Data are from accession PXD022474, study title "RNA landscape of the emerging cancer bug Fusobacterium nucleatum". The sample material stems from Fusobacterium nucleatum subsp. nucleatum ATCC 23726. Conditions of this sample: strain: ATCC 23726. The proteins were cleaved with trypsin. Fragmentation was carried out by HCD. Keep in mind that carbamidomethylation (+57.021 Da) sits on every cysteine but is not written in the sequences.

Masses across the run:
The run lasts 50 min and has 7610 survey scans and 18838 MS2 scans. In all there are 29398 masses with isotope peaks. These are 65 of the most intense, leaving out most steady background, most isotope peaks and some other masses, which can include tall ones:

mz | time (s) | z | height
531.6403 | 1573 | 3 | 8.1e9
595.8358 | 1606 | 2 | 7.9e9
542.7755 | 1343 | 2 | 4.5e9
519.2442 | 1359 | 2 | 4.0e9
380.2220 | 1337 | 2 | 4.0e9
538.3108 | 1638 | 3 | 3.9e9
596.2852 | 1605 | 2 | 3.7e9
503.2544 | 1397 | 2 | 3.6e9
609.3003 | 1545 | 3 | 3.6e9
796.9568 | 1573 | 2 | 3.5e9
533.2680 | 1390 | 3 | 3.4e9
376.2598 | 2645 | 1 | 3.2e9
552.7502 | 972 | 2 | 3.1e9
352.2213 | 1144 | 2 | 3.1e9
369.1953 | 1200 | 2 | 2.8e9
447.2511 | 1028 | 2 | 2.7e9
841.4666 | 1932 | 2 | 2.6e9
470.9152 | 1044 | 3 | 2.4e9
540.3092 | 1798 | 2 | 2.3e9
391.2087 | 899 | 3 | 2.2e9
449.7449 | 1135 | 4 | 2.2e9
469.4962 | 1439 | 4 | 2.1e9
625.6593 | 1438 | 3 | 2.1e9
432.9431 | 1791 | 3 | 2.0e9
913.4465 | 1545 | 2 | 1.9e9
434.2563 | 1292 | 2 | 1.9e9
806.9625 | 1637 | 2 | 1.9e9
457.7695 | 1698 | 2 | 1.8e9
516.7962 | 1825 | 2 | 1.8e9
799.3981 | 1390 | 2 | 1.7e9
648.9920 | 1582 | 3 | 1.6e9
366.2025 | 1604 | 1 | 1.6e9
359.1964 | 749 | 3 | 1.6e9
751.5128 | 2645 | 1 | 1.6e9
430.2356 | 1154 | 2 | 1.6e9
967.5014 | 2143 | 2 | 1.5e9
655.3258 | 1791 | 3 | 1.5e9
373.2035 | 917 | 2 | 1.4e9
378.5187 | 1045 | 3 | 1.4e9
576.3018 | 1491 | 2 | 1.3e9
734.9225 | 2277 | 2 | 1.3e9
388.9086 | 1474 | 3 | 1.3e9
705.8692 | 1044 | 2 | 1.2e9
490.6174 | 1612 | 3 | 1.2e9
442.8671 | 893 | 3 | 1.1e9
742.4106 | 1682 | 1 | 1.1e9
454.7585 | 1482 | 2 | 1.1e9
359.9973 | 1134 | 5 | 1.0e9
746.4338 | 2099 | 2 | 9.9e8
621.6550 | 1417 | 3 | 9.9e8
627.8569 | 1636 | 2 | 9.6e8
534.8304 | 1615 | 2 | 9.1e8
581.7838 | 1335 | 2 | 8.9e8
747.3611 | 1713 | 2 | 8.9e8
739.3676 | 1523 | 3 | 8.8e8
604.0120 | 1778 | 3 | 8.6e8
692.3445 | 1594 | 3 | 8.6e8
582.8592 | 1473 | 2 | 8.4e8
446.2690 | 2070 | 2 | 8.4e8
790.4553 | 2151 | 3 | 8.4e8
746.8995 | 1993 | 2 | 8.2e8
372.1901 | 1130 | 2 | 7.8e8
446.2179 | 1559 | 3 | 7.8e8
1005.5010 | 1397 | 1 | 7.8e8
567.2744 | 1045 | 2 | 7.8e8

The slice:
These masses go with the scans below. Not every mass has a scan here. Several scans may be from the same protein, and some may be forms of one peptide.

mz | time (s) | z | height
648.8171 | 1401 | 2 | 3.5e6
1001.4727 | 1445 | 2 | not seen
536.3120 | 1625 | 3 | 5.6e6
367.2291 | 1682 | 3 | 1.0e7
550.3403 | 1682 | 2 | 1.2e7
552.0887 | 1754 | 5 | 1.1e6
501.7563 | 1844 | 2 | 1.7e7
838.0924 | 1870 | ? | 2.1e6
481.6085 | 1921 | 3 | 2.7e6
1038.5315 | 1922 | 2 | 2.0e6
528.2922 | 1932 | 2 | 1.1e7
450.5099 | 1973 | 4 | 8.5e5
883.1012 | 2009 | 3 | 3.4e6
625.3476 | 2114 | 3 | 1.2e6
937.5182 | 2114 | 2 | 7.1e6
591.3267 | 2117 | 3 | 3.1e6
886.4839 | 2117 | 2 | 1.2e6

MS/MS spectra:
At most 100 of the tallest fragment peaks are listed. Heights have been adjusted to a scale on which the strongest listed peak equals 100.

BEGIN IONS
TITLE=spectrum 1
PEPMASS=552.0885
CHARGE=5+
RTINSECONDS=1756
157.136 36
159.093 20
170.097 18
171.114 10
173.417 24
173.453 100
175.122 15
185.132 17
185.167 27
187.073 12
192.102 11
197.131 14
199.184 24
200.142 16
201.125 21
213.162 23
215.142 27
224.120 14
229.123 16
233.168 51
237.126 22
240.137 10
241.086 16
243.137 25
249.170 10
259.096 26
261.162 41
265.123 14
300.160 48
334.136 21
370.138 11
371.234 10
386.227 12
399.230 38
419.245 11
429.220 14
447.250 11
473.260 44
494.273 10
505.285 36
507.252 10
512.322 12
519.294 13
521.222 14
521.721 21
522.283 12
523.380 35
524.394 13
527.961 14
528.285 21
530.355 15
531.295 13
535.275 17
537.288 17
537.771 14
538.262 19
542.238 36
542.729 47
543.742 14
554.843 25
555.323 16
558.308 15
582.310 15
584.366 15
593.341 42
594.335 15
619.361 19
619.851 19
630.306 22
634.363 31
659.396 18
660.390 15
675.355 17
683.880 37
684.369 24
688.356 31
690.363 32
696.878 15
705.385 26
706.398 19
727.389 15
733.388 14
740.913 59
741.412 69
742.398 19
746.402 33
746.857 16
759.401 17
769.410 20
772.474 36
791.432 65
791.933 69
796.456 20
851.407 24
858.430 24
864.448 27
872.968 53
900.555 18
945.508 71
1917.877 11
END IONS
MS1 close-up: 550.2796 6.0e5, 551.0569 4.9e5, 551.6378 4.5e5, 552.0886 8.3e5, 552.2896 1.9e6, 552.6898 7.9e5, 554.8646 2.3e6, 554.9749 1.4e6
Putative peptide: ADIVIEEEIYTNEEAHKIENLRK (almost certain)
Source protein: Threonine/alanine tRNA ligase second additional domain protein (HMPREF0397_2077, D5RFU2)
Labelled peaks: 187.073 (b2), 200.142 (y3-NH3++), 300.160 (b3), 371.234 (a4), 399.230 (b4), 494.273 (y12+++), 512.322 (b5), 527.961 (y13+++), 530.355 (y4), 554.843 (y9++), 582.310 (y14+++), 619.361 (y10++), 659.396 (y5), 675.355 (y11-NH3++), 683.880 (y11++), 740.913 (y12++), 741.412 (y12++ M+1), 772.474 (y6), 791.432 (y13++), 791.933 (y13++ M+1), 864.448 (y14-NH3++), 872.968 (y14++), 900.555 (y7)

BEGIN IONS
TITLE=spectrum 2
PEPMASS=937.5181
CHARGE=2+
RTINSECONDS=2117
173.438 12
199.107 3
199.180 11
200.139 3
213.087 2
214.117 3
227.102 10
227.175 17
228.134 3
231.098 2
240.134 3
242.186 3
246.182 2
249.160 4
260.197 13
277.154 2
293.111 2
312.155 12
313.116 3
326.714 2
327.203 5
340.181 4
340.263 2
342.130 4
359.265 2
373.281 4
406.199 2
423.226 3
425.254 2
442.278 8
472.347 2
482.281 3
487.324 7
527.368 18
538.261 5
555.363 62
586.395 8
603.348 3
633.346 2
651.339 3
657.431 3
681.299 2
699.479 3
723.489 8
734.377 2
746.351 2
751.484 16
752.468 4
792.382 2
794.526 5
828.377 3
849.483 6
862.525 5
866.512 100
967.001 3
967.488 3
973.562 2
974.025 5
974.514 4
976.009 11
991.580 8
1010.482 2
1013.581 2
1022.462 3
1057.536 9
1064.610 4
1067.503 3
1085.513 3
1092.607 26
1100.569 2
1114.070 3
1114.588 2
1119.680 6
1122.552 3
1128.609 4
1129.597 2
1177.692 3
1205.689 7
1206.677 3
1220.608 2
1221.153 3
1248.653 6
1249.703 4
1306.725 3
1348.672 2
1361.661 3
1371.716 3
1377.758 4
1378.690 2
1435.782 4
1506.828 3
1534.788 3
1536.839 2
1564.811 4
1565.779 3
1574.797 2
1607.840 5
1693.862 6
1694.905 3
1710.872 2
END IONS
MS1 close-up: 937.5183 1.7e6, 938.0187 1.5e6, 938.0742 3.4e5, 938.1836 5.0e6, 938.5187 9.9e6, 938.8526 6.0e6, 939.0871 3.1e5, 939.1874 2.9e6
Putative peptide: ILIYNEDENLANILVK (highly likely)
Source protein: Threonine/alanine tRNA ligase second additional domain protein (HMPREF0397_2077, D5RFU2)
Labelled peaks: 199.180 (a2), 227.175 (b2), 246.182 (y2), 340.263 (b3), 359.265 (y3), 472.347 (y4), 586.395 (y5), 657.431 (y6), 1013.581 (y9), 1128.609 (y10), 1371.716 (y12), 1534.788 (y13), 1710.872 (b15-NH3)
Probable second peptide in the scan: RTLAIPVDPELTEEEKEYIVNILK/3 at m/z 938.18, with 260.197 (y2), 373.281 (y3), 442.278 (b4), 487.324 (y4), 555.363 (b5), 699.479 (y6), 751.484 (b7), 866.512 (b8), 991.580 (y8), 1092.607 (b10), 1119.680 (y9), 1205.689 (b11), 1377.758 (y11), 1435.782 (b13), 1693.862 (b15)

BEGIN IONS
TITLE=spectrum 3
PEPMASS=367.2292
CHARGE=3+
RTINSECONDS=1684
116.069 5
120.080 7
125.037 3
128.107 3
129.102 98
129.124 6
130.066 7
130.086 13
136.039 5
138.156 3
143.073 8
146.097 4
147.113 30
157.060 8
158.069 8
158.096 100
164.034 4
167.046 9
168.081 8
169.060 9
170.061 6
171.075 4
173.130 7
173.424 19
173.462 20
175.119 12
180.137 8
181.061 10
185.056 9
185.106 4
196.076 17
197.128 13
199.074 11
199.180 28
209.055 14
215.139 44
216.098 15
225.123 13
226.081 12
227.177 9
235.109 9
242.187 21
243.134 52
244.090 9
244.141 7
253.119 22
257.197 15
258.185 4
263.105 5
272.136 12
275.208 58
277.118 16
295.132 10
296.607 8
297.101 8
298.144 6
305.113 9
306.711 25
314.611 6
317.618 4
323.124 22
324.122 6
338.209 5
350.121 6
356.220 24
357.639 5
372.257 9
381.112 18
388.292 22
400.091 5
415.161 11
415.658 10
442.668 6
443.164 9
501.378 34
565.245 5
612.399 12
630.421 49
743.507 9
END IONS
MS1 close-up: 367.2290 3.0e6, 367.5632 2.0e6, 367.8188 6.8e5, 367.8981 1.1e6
Putative peptide: NELIELIKK (almost certain)
Source protein: Threonine/alanine tRNA ligase second additional domain protein (HMPREF0397_2077, D5RFU2)
Labelled peaks: 129.102 (y1-H2O), 130.086 (y1-NH3), 147.113 (y1), 216.098 (a2), 226.081 (b2-H2O), 244.090 (b2), 257.197 (y2-H2O), 258.185 (y2-NH3), 275.208 (y2), 306.711 (y5-H2O++), 338.209 (int ELI-H2O), 356.220 (int ELI), 372.257 (y6++), 388.292 (y3), 501.378 (y4), 630.421 (y5), 743.507 (y6)

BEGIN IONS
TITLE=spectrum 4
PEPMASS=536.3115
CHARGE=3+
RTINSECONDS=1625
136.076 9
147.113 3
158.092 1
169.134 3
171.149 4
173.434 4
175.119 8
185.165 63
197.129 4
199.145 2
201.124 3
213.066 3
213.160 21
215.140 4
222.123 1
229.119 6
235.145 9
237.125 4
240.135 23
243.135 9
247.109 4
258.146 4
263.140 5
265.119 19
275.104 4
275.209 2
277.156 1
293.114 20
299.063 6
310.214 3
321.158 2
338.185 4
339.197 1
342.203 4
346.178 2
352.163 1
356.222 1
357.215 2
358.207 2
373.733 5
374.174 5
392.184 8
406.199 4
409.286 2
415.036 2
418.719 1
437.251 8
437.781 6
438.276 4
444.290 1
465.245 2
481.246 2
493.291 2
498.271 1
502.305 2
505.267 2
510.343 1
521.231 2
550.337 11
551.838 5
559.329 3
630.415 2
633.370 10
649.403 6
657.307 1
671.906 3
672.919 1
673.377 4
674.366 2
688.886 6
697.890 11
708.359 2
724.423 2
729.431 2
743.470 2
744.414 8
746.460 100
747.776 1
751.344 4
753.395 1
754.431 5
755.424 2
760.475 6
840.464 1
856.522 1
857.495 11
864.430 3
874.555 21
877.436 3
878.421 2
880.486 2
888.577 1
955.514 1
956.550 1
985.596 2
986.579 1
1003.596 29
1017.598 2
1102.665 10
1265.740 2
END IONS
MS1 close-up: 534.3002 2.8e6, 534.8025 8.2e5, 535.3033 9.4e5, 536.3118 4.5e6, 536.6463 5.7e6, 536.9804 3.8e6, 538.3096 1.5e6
Relative to scan 3, this peptide measures about 507.25 Da heavier. The peaks in common include scan 3's y1, y2 and y5. Shifted by that mass: scan 3's b2 to 751.344 (b6 here).
Putative peptide: TYSRNELIELIKK (about even)
Source protein: Threonine/alanine tRNA ligase second additional domain protein (HMPREF0397_2077, D5RFU2), if the peptide is right
Labelled peaks: 136.076 (Y immonium), 147.113 (y1), 237.125 (a2), 247.109 (b2-H2O), 265.119 (b2), 275.209 (y2), 550.337 (y9++), 630.415 (y5), 671.906 (y11++), 751.344 (b6), 864.430 (b7)

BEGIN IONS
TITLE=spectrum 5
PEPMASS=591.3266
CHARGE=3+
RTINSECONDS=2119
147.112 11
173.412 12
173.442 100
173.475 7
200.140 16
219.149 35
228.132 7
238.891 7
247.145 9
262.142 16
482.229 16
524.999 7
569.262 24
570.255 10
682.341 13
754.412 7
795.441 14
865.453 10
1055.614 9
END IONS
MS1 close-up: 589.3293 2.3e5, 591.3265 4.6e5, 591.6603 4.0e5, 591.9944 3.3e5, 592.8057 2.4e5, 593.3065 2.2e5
Putative peptide: FVNLDKFLLLSGYDK (highly likely)
Source protein: Threonine/alanine tRNA ligase second additional domain protein (HMPREF0397_2077, D5RFU2)
Labelled peaks: 147.112 (y1), 219.149 (a2), 247.145 (b2), 262.142 (y2), 482.229 (y4), 569.262 (y5), 682.341 (y6), 754.412 (y13-H2O++), 795.441 (y7)

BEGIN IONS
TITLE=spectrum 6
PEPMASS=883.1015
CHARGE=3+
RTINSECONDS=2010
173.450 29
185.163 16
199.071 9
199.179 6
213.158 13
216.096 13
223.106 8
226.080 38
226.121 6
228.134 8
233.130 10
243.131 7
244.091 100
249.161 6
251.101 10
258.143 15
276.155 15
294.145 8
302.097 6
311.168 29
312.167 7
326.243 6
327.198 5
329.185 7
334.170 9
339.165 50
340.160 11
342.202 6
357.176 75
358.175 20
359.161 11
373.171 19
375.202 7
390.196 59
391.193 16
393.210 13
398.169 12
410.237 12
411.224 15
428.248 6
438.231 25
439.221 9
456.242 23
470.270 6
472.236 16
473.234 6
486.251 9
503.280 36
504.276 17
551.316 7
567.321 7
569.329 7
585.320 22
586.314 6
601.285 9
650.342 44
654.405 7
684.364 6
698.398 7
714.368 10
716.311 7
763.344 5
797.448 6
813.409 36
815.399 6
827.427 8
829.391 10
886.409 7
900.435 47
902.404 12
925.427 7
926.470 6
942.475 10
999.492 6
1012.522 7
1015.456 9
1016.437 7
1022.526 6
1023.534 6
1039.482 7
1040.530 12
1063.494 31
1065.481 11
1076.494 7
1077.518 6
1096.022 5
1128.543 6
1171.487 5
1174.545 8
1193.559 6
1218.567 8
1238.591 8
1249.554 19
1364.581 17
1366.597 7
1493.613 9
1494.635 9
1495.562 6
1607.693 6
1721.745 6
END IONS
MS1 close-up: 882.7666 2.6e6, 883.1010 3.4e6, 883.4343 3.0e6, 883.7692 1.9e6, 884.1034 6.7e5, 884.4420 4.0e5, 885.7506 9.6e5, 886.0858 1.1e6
Putative peptide: ENLVILDKDLEDGEYSYFINEK via the M+1 peak (almost certain)
Source protein: Threonine/alanine tRNA ligase second additional domain protein (HMPREF0397_2077, D5RFU2)
Labelled peaks: 185.163 (int LV-CO), 213.158 (int LV), 216.096 (a2), 223.106 (int YS-CO), 226.080 (b2-H2O), 228.134 (int NL), 243.131 (int LE), 244.091 (b2), 251.101 (int YS), 258.143 (y2-H2O), 276.155 (y2), 302.097 (int EDG), 326.243 (int LVI), 327.198 (int NLV), 329.185 (a3), 339.165 (b3-H2O), 342.202 (int ILD), 357.176 (b3), 373.171 (y3-NH3), 375.202 (int FIN), 390.196 (y3), 398.169 (int SYF), 428.248 (a4), 438.231 (b4-H2O), 439.221 (b4-NH3), 456.242 (b4), 472.236 (int LDKD), 486.251 (y4-NH3), 503.280 (y4), 551.316 (b5-H2O), 569.329 (b5), 650.342 (y5), 797.448 (b7), 813.409 (y6), 900.435 (y7), 925.427 (y15++), 1022.526 (b9-H2O), 1023.534 (b9-NH3), 1039.482 (y17++), 1063.494 (y8), 1096.022 (y18++), 1174.545 (y9-H2O), 1193.559 (y20-NH3++), 1249.554 (y10), 1364.581 (y11), 1493.613 (y12), 1721.745 (y14)

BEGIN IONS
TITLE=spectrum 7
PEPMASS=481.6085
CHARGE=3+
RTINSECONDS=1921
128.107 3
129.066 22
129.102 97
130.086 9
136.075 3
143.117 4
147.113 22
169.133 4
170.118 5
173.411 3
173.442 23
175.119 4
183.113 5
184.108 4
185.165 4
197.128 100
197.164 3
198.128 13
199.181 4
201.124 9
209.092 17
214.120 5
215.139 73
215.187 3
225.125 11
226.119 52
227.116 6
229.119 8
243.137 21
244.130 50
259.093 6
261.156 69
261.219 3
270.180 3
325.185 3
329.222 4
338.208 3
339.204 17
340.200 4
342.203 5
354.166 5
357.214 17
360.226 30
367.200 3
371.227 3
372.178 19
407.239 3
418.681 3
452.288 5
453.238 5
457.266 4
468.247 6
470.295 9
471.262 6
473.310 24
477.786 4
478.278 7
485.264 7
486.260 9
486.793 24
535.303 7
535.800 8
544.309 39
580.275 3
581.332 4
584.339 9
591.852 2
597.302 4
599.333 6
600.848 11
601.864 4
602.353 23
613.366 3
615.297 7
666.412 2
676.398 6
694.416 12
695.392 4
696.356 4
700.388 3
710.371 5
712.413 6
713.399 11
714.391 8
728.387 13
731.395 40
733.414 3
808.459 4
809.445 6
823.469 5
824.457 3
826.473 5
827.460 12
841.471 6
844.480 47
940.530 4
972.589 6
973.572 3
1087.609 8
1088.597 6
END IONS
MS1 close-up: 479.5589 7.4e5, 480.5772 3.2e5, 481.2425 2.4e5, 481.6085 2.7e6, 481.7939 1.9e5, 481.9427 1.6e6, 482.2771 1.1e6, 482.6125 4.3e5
Putative peptide: EIIDKLEELVNK (almost certain)
Source protein: Threonine/alanine tRNA ligase second additional domain protein (HMPREF0397_2077, D5RFU2)
Labelled peaks: 129.102 (y1-H2O), 130.086 (y1-NH3), 147.113 (y1), 201.124 (int ID-CO), 214.120 (int VN), 215.139 (a2), 225.125 (b2-H2O), 229.119 (int ID), 243.137 (b2), 244.130 (y2-NH3), 259.093 (int EE), 261.156 (y2), 338.208 (b3-H2O), 342.203 (int IID), 354.166 (int LEE-H2O), 357.214 (int IDK), 360.226 (y3), 371.227 (int KLE), 372.178 (int LEE), 453.238 (b4-H2O), 473.310 (y4), 477.786 (y8-H2O++), 478.278 (y8-NH3++), 485.264 (int LEEL), 486.260 (int DKLE), 486.793 (y8++), 535.303 (y9-H2O++), 535.800 (y9-NH3++), 544.309 (y9++), 581.332 (b5-H2O), 584.339 (y5-H2O), 591.852 (y10-H2O++), 599.333 (b5), 600.848 (y10++), 602.353 (y5), 694.416 (b6-H2O), 695.392 (b6-NH3), 731.395 (y6), 823.469 (b7-H2O), 826.473 (y7-H2O), 827.460 (y7-NH3), 841.471 (b7), 844.480 (y7), 972.589 (y8), 1087.609 (y9)

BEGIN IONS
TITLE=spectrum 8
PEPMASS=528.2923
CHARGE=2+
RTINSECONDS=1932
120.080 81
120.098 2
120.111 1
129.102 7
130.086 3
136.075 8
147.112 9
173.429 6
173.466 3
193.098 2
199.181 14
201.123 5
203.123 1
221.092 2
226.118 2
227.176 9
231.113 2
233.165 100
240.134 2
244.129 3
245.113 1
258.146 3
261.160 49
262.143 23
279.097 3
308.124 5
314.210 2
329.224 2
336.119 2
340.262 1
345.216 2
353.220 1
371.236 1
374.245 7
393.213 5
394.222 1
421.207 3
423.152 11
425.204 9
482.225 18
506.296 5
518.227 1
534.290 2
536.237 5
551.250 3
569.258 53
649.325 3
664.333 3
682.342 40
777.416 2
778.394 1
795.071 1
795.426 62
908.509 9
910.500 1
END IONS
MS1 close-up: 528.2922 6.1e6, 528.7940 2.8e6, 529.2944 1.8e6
Against scan 5, the neutral mass is about 716.39 Da lighter. Recurring here: scan 5's y1, y2, y4, y5, y6 and y7.
Putative peptide: FLLLSGYDK (almost certain)
Source protein: Threonine/alanine tRNA ligase second additional domain protein (HMPREF0397_2077, D5RFU2)
Labelled peaks: 120.080 (F immonium), 129.102 (y1-H2O), 130.086 (y1-NH3), 136.075 (Y immonium), 147.112 (y1), 193.098 (int GY-CO), 199.181 (int LL-CO), 201.123 (int LS), 221.092 (int GY), 227.176 (int LL), 233.165 (a2), 240.134 (int LSG-H2O), 244.129 (y2-H2O), 245.113 (y2-NH3), 258.146 (int LSG), 261.160 (b2), 262.143 (y2), 279.097 (int YD), 308.124 (int SGY), 314.210 (int LLS), 336.119 (int GYD), 340.262 (int LLL), 374.245 (b3), 421.207 (int LSGY), 423.152 (int SGYD), 425.204 (y3), 482.225 (y4), 551.250 (y5-H2O), 569.258 (y5), 664.333 (y6-H2O), 682.342 (y6), 777.416 (y7-H2O), 778.394 (y7-NH3), 795.426 (y7), 908.509 (y8)

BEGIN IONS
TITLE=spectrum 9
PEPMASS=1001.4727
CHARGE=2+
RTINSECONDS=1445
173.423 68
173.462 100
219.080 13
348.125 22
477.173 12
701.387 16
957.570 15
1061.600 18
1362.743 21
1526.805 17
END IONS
Putative peptide: M[Oxidation]AEEYTTVDLDQKDISK (about even)
Source protein: Threonine/alanine tRNA ligase second additional domain protein (HMPREF0397_2077, D5RFU2), if the peptide is right
Labelled peaks: 219.080 (b2), 348.125 (b3), 477.173 (b4), 701.387 (y6-NH3)

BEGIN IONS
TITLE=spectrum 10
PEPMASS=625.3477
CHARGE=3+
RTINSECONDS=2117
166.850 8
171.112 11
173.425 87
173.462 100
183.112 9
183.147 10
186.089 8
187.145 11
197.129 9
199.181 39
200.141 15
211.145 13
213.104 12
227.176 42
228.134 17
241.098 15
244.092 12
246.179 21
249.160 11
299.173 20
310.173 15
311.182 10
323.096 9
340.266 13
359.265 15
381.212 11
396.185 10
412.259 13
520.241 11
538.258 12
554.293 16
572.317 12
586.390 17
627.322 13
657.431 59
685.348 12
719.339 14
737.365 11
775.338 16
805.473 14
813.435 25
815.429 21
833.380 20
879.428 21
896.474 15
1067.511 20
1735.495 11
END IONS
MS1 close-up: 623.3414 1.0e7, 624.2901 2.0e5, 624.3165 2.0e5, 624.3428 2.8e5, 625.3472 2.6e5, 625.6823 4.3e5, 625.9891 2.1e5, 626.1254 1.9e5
The same neutral mass as scan 2, at another charge and at about the same time. Shared peaks include that scan's b2, b3, y2, y3, y5 and y6.
Putative peptide: ILIYNEDENLANILVK (highly likely)
Source protein: Threonine/alanine tRNA ligase second additional domain protein (HMPREF0397_2077, D5RFU2)
Labelled peaks: 199.181 (a2), 227.176 (b2), 246.179 (y2), 299.173 (int NLA), 340.266 (b3), 359.265 (y3), 520.241 (int IYNE), 586.390 (y5), 657.431 (y6), 815.429 (y14-H2O++)

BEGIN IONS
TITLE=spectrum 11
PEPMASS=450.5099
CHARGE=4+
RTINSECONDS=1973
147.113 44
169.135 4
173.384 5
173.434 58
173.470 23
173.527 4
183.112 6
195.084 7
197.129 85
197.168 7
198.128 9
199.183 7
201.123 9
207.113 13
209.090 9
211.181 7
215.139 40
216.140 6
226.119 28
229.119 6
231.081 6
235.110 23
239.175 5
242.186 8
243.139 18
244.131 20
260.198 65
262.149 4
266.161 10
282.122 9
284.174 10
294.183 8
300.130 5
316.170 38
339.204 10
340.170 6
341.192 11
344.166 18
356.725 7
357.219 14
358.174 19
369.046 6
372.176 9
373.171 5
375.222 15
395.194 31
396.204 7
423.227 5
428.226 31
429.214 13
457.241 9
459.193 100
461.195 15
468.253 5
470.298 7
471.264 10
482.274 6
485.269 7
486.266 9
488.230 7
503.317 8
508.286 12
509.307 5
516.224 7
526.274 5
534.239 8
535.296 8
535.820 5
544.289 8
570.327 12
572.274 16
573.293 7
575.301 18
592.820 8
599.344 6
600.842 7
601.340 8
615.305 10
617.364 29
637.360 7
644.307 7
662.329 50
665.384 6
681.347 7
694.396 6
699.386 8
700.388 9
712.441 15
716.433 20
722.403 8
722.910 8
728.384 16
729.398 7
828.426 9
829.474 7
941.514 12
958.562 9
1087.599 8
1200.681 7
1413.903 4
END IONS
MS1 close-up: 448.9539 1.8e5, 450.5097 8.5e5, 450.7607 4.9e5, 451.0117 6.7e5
Relative to scan 7, the neutral mass is about 356.21 Da heavier. Recurring here: that scan's b5 and y1. Shifted by that mass: scan 7's y2 to 617.364 (y5 here), y3 to 716.433 (y6 here), y5 to 958.562 (y8 here), y6 to 1087.599 (y9 here), y7 to 1200.681 (y10 here).
Putative peptide: EIIDKLEELVNKDIK (almost certain)
Source protein: Threonine/alanine tRNA ligase second additional domain protein (HMPREF0397_2077, D5RFU2)
Labelled peaks: 147.113 (y1), 215.139 (a2), 242.186 (y2-H2O), 260.198 (y2), 357.219 (y3-H2O), 358.174 (int NKD), 372.176 (int LEE), 375.222 (y3), 457.241 (int VNKD), 470.298 (int IIDK), 471.264 (y8-NH3++), 503.317 (y4), 535.296 (y9-H2O++), 599.344 (b5), 600.842 (y10++), 601.340 (y10++ M+1), 617.364 (y5), 716.433 (y6), 722.403 (y12++), 722.910 (y12++ M+1), 941.514 (y8-NH3), 958.562 (y8), 1087.599 (y9), 1200.681 (y10)

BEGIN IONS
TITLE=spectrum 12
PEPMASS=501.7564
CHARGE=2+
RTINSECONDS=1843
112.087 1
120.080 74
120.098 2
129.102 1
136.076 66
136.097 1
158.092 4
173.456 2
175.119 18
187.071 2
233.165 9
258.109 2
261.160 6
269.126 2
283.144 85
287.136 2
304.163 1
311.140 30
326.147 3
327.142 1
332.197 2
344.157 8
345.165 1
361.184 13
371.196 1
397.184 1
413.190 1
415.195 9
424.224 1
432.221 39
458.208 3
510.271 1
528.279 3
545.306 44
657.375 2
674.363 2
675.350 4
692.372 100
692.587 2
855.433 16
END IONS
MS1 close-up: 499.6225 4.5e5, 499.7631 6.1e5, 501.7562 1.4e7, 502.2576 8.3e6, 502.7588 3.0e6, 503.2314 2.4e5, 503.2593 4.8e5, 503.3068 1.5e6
Putative peptide: FYFLAGER (almost certain)
Source protein: Threonine/alanine tRNA ligase second additional domain protein (HMPREF0397_2077, D5RFU2)
Labelled peaks: 112.087 (R-NH3 immonium), 120.080 (F immonium), 136.076 (Y immonium), 158.092 (y1-NH3), 175.119 (y1), 187.071 (int GE), 233.165 (int FL-CO), 258.109 (int AGE), 261.160 (int FL), 283.144 (a2), 287.136 (y2-NH3), 304.163 (y2), 311.140 (b2), 332.197 (int FLA), 344.157 (y3-NH3), 361.184 (y3), 371.196 (int LAGE), 415.195 (y4-NH3), 424.224 (int YFL), 432.221 (y4), 458.208 (b3), 528.279 (y5-NH3), 545.306 (y5), 674.363 (y6-H2O), 675.350 (y6-NH3), 692.372 (y6), 855.433 (y7)

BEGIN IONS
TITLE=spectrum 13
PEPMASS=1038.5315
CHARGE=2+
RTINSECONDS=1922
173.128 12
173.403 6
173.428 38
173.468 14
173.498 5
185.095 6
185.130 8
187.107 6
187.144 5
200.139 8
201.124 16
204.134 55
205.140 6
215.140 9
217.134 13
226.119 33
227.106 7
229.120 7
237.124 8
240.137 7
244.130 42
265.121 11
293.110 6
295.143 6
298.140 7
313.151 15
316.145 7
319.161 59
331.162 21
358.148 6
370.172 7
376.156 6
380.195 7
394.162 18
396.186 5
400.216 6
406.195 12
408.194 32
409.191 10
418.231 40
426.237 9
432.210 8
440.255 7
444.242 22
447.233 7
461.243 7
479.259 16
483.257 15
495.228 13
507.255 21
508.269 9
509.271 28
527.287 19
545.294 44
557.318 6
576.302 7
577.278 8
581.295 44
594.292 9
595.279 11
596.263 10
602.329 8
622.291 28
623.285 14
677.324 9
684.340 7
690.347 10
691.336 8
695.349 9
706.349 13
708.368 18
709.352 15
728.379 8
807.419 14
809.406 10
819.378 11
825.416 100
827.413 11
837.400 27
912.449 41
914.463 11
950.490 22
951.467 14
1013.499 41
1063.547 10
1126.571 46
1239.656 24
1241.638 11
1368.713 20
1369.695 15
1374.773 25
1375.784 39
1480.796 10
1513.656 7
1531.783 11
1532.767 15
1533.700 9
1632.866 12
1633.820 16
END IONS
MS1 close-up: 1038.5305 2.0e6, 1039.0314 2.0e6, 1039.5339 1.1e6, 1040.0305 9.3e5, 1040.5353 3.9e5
Putative peptide: ISDKTYEILTSPFYVDGK (almost certain)
Source protein: Threonine/alanine tRNA ligase second additional domain protein (HMPREF0397_2077, D5RFU2)
Labelled peaks: 173.128 (a2), 187.107 (y2-NH3), 187.144 (int LT-CO), 201.124 (b2), 204.134 (y2), 215.140 (int LT), 237.124 (int TY-CO), 244.130 (int DK), 265.121 (int TY), 298.140 (b3-H2O), 313.151 (int SDK-H2O), 316.145 (b3), 319.161 (y3), 331.162 (int SDK), 394.162 (int TYE), 400.216 (y4-H2O), 408.194 (int PFY), 418.231 (y4), 426.237 (b4-H2O), 432.210 (int SDKT), 444.242 (b4), 495.228 (int SPFY), 507.255 (y9++), 527.287 (b5-H2O), 545.294 (b5), 581.295 (y5), 622.291 (int PFYVD), 690.347 (b6-H2O), 691.336 (b6-NH3), 708.368 (b6), 807.419 (y7-H2O), 809.406 (a7), 819.378 (b7-H2O), 825.416 (y7), 837.400 (b7), 912.449 (y8), 950.490 (b8), 1013.499 (y9), 1063.547 (b9), 1126.571 (y10), 1239.656 (y11), 1368.713 (y12), 1531.783 (y13)

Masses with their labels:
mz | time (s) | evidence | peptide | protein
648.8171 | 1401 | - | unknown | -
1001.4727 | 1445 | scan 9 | M[Oxidation]AEEYTTVDLDQKDISK (uncertain) | Threonine/alanine tRNA ligase second additional domain protein (D5RFU2), if the peptide is right
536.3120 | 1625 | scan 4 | TYSRNELIELIKK (uncertain) | Threonine/alanine tRNA ligase second additional domain protein (D5RFU2), if the peptide is right
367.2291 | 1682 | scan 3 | NELIELIKK | Threonine/alanine tRNA ligase second additional domain protein (D5RFU2)
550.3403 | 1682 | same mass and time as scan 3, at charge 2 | NELIELIKK | Threonine/alanine tRNA ligase second additional domain protein (D5RFU2)
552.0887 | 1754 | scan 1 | ADIVIEEEIYTNEEAHKIENLRK | Threonine/alanine tRNA ligase second additional domain protein (D5RFU2)
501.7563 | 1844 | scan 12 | FYFLAGER | Threonine/alanine tRNA ligase second additional domain protein (D5RFU2)
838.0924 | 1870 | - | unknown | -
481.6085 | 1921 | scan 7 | EIIDKLEELVNK | Threonine/alanine tRNA ligase second additional domain protein (D5RFU2)
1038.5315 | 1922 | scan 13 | ISDKTYEILTSPFYVDGK | Threonine/alanine tRNA ligase second additional domain protein (D5RFU2)
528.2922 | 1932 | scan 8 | FLLLSGYDK | Threonine/alanine tRNA ligase second additional domain protein (D5RFU2)
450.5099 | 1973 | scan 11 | EIIDKLEELVNKDIK | Threonine/alanine tRNA ligase second additional domain protein (D5RFU2)
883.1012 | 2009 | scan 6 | ENLVILDKDLEDGEYSYFINEK via the M+1 peak | Threonine/alanine tRNA ligase second additional domain protein (D5RFU2)
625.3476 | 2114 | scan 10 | ILIYNEDENLANILVK | Threonine/alanine tRNA ligase second additional domain protein (D5RFU2)
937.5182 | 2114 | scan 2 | ILIYNEDENLANILVK | Threonine/alanine tRNA ligase second additional domain protein (D5RFU2)
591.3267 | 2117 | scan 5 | FVNLDKFLLLSGYDK | Threonine/alanine tRNA ligase second additional domain protein (D5RFU2)
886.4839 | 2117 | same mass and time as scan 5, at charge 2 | FVNLDKFLLLSGYDK | Threonine/alanine tRNA ligase second additional domain protein (D5RFU2)

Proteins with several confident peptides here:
- Scans 1, 2, 3, 5, 6, 7, 8, 10, 11, 12 and 13: 10 peptides of Threonine/alanine tRNA ligase second additional domain protein (HMPREF0397_2077, D5RFU2). These scans cover residues 11-28, 48-69, 118-155, 207-214, 285-315 and 360-368 of its 373 residues. Scans 4 and 9 may belong here too.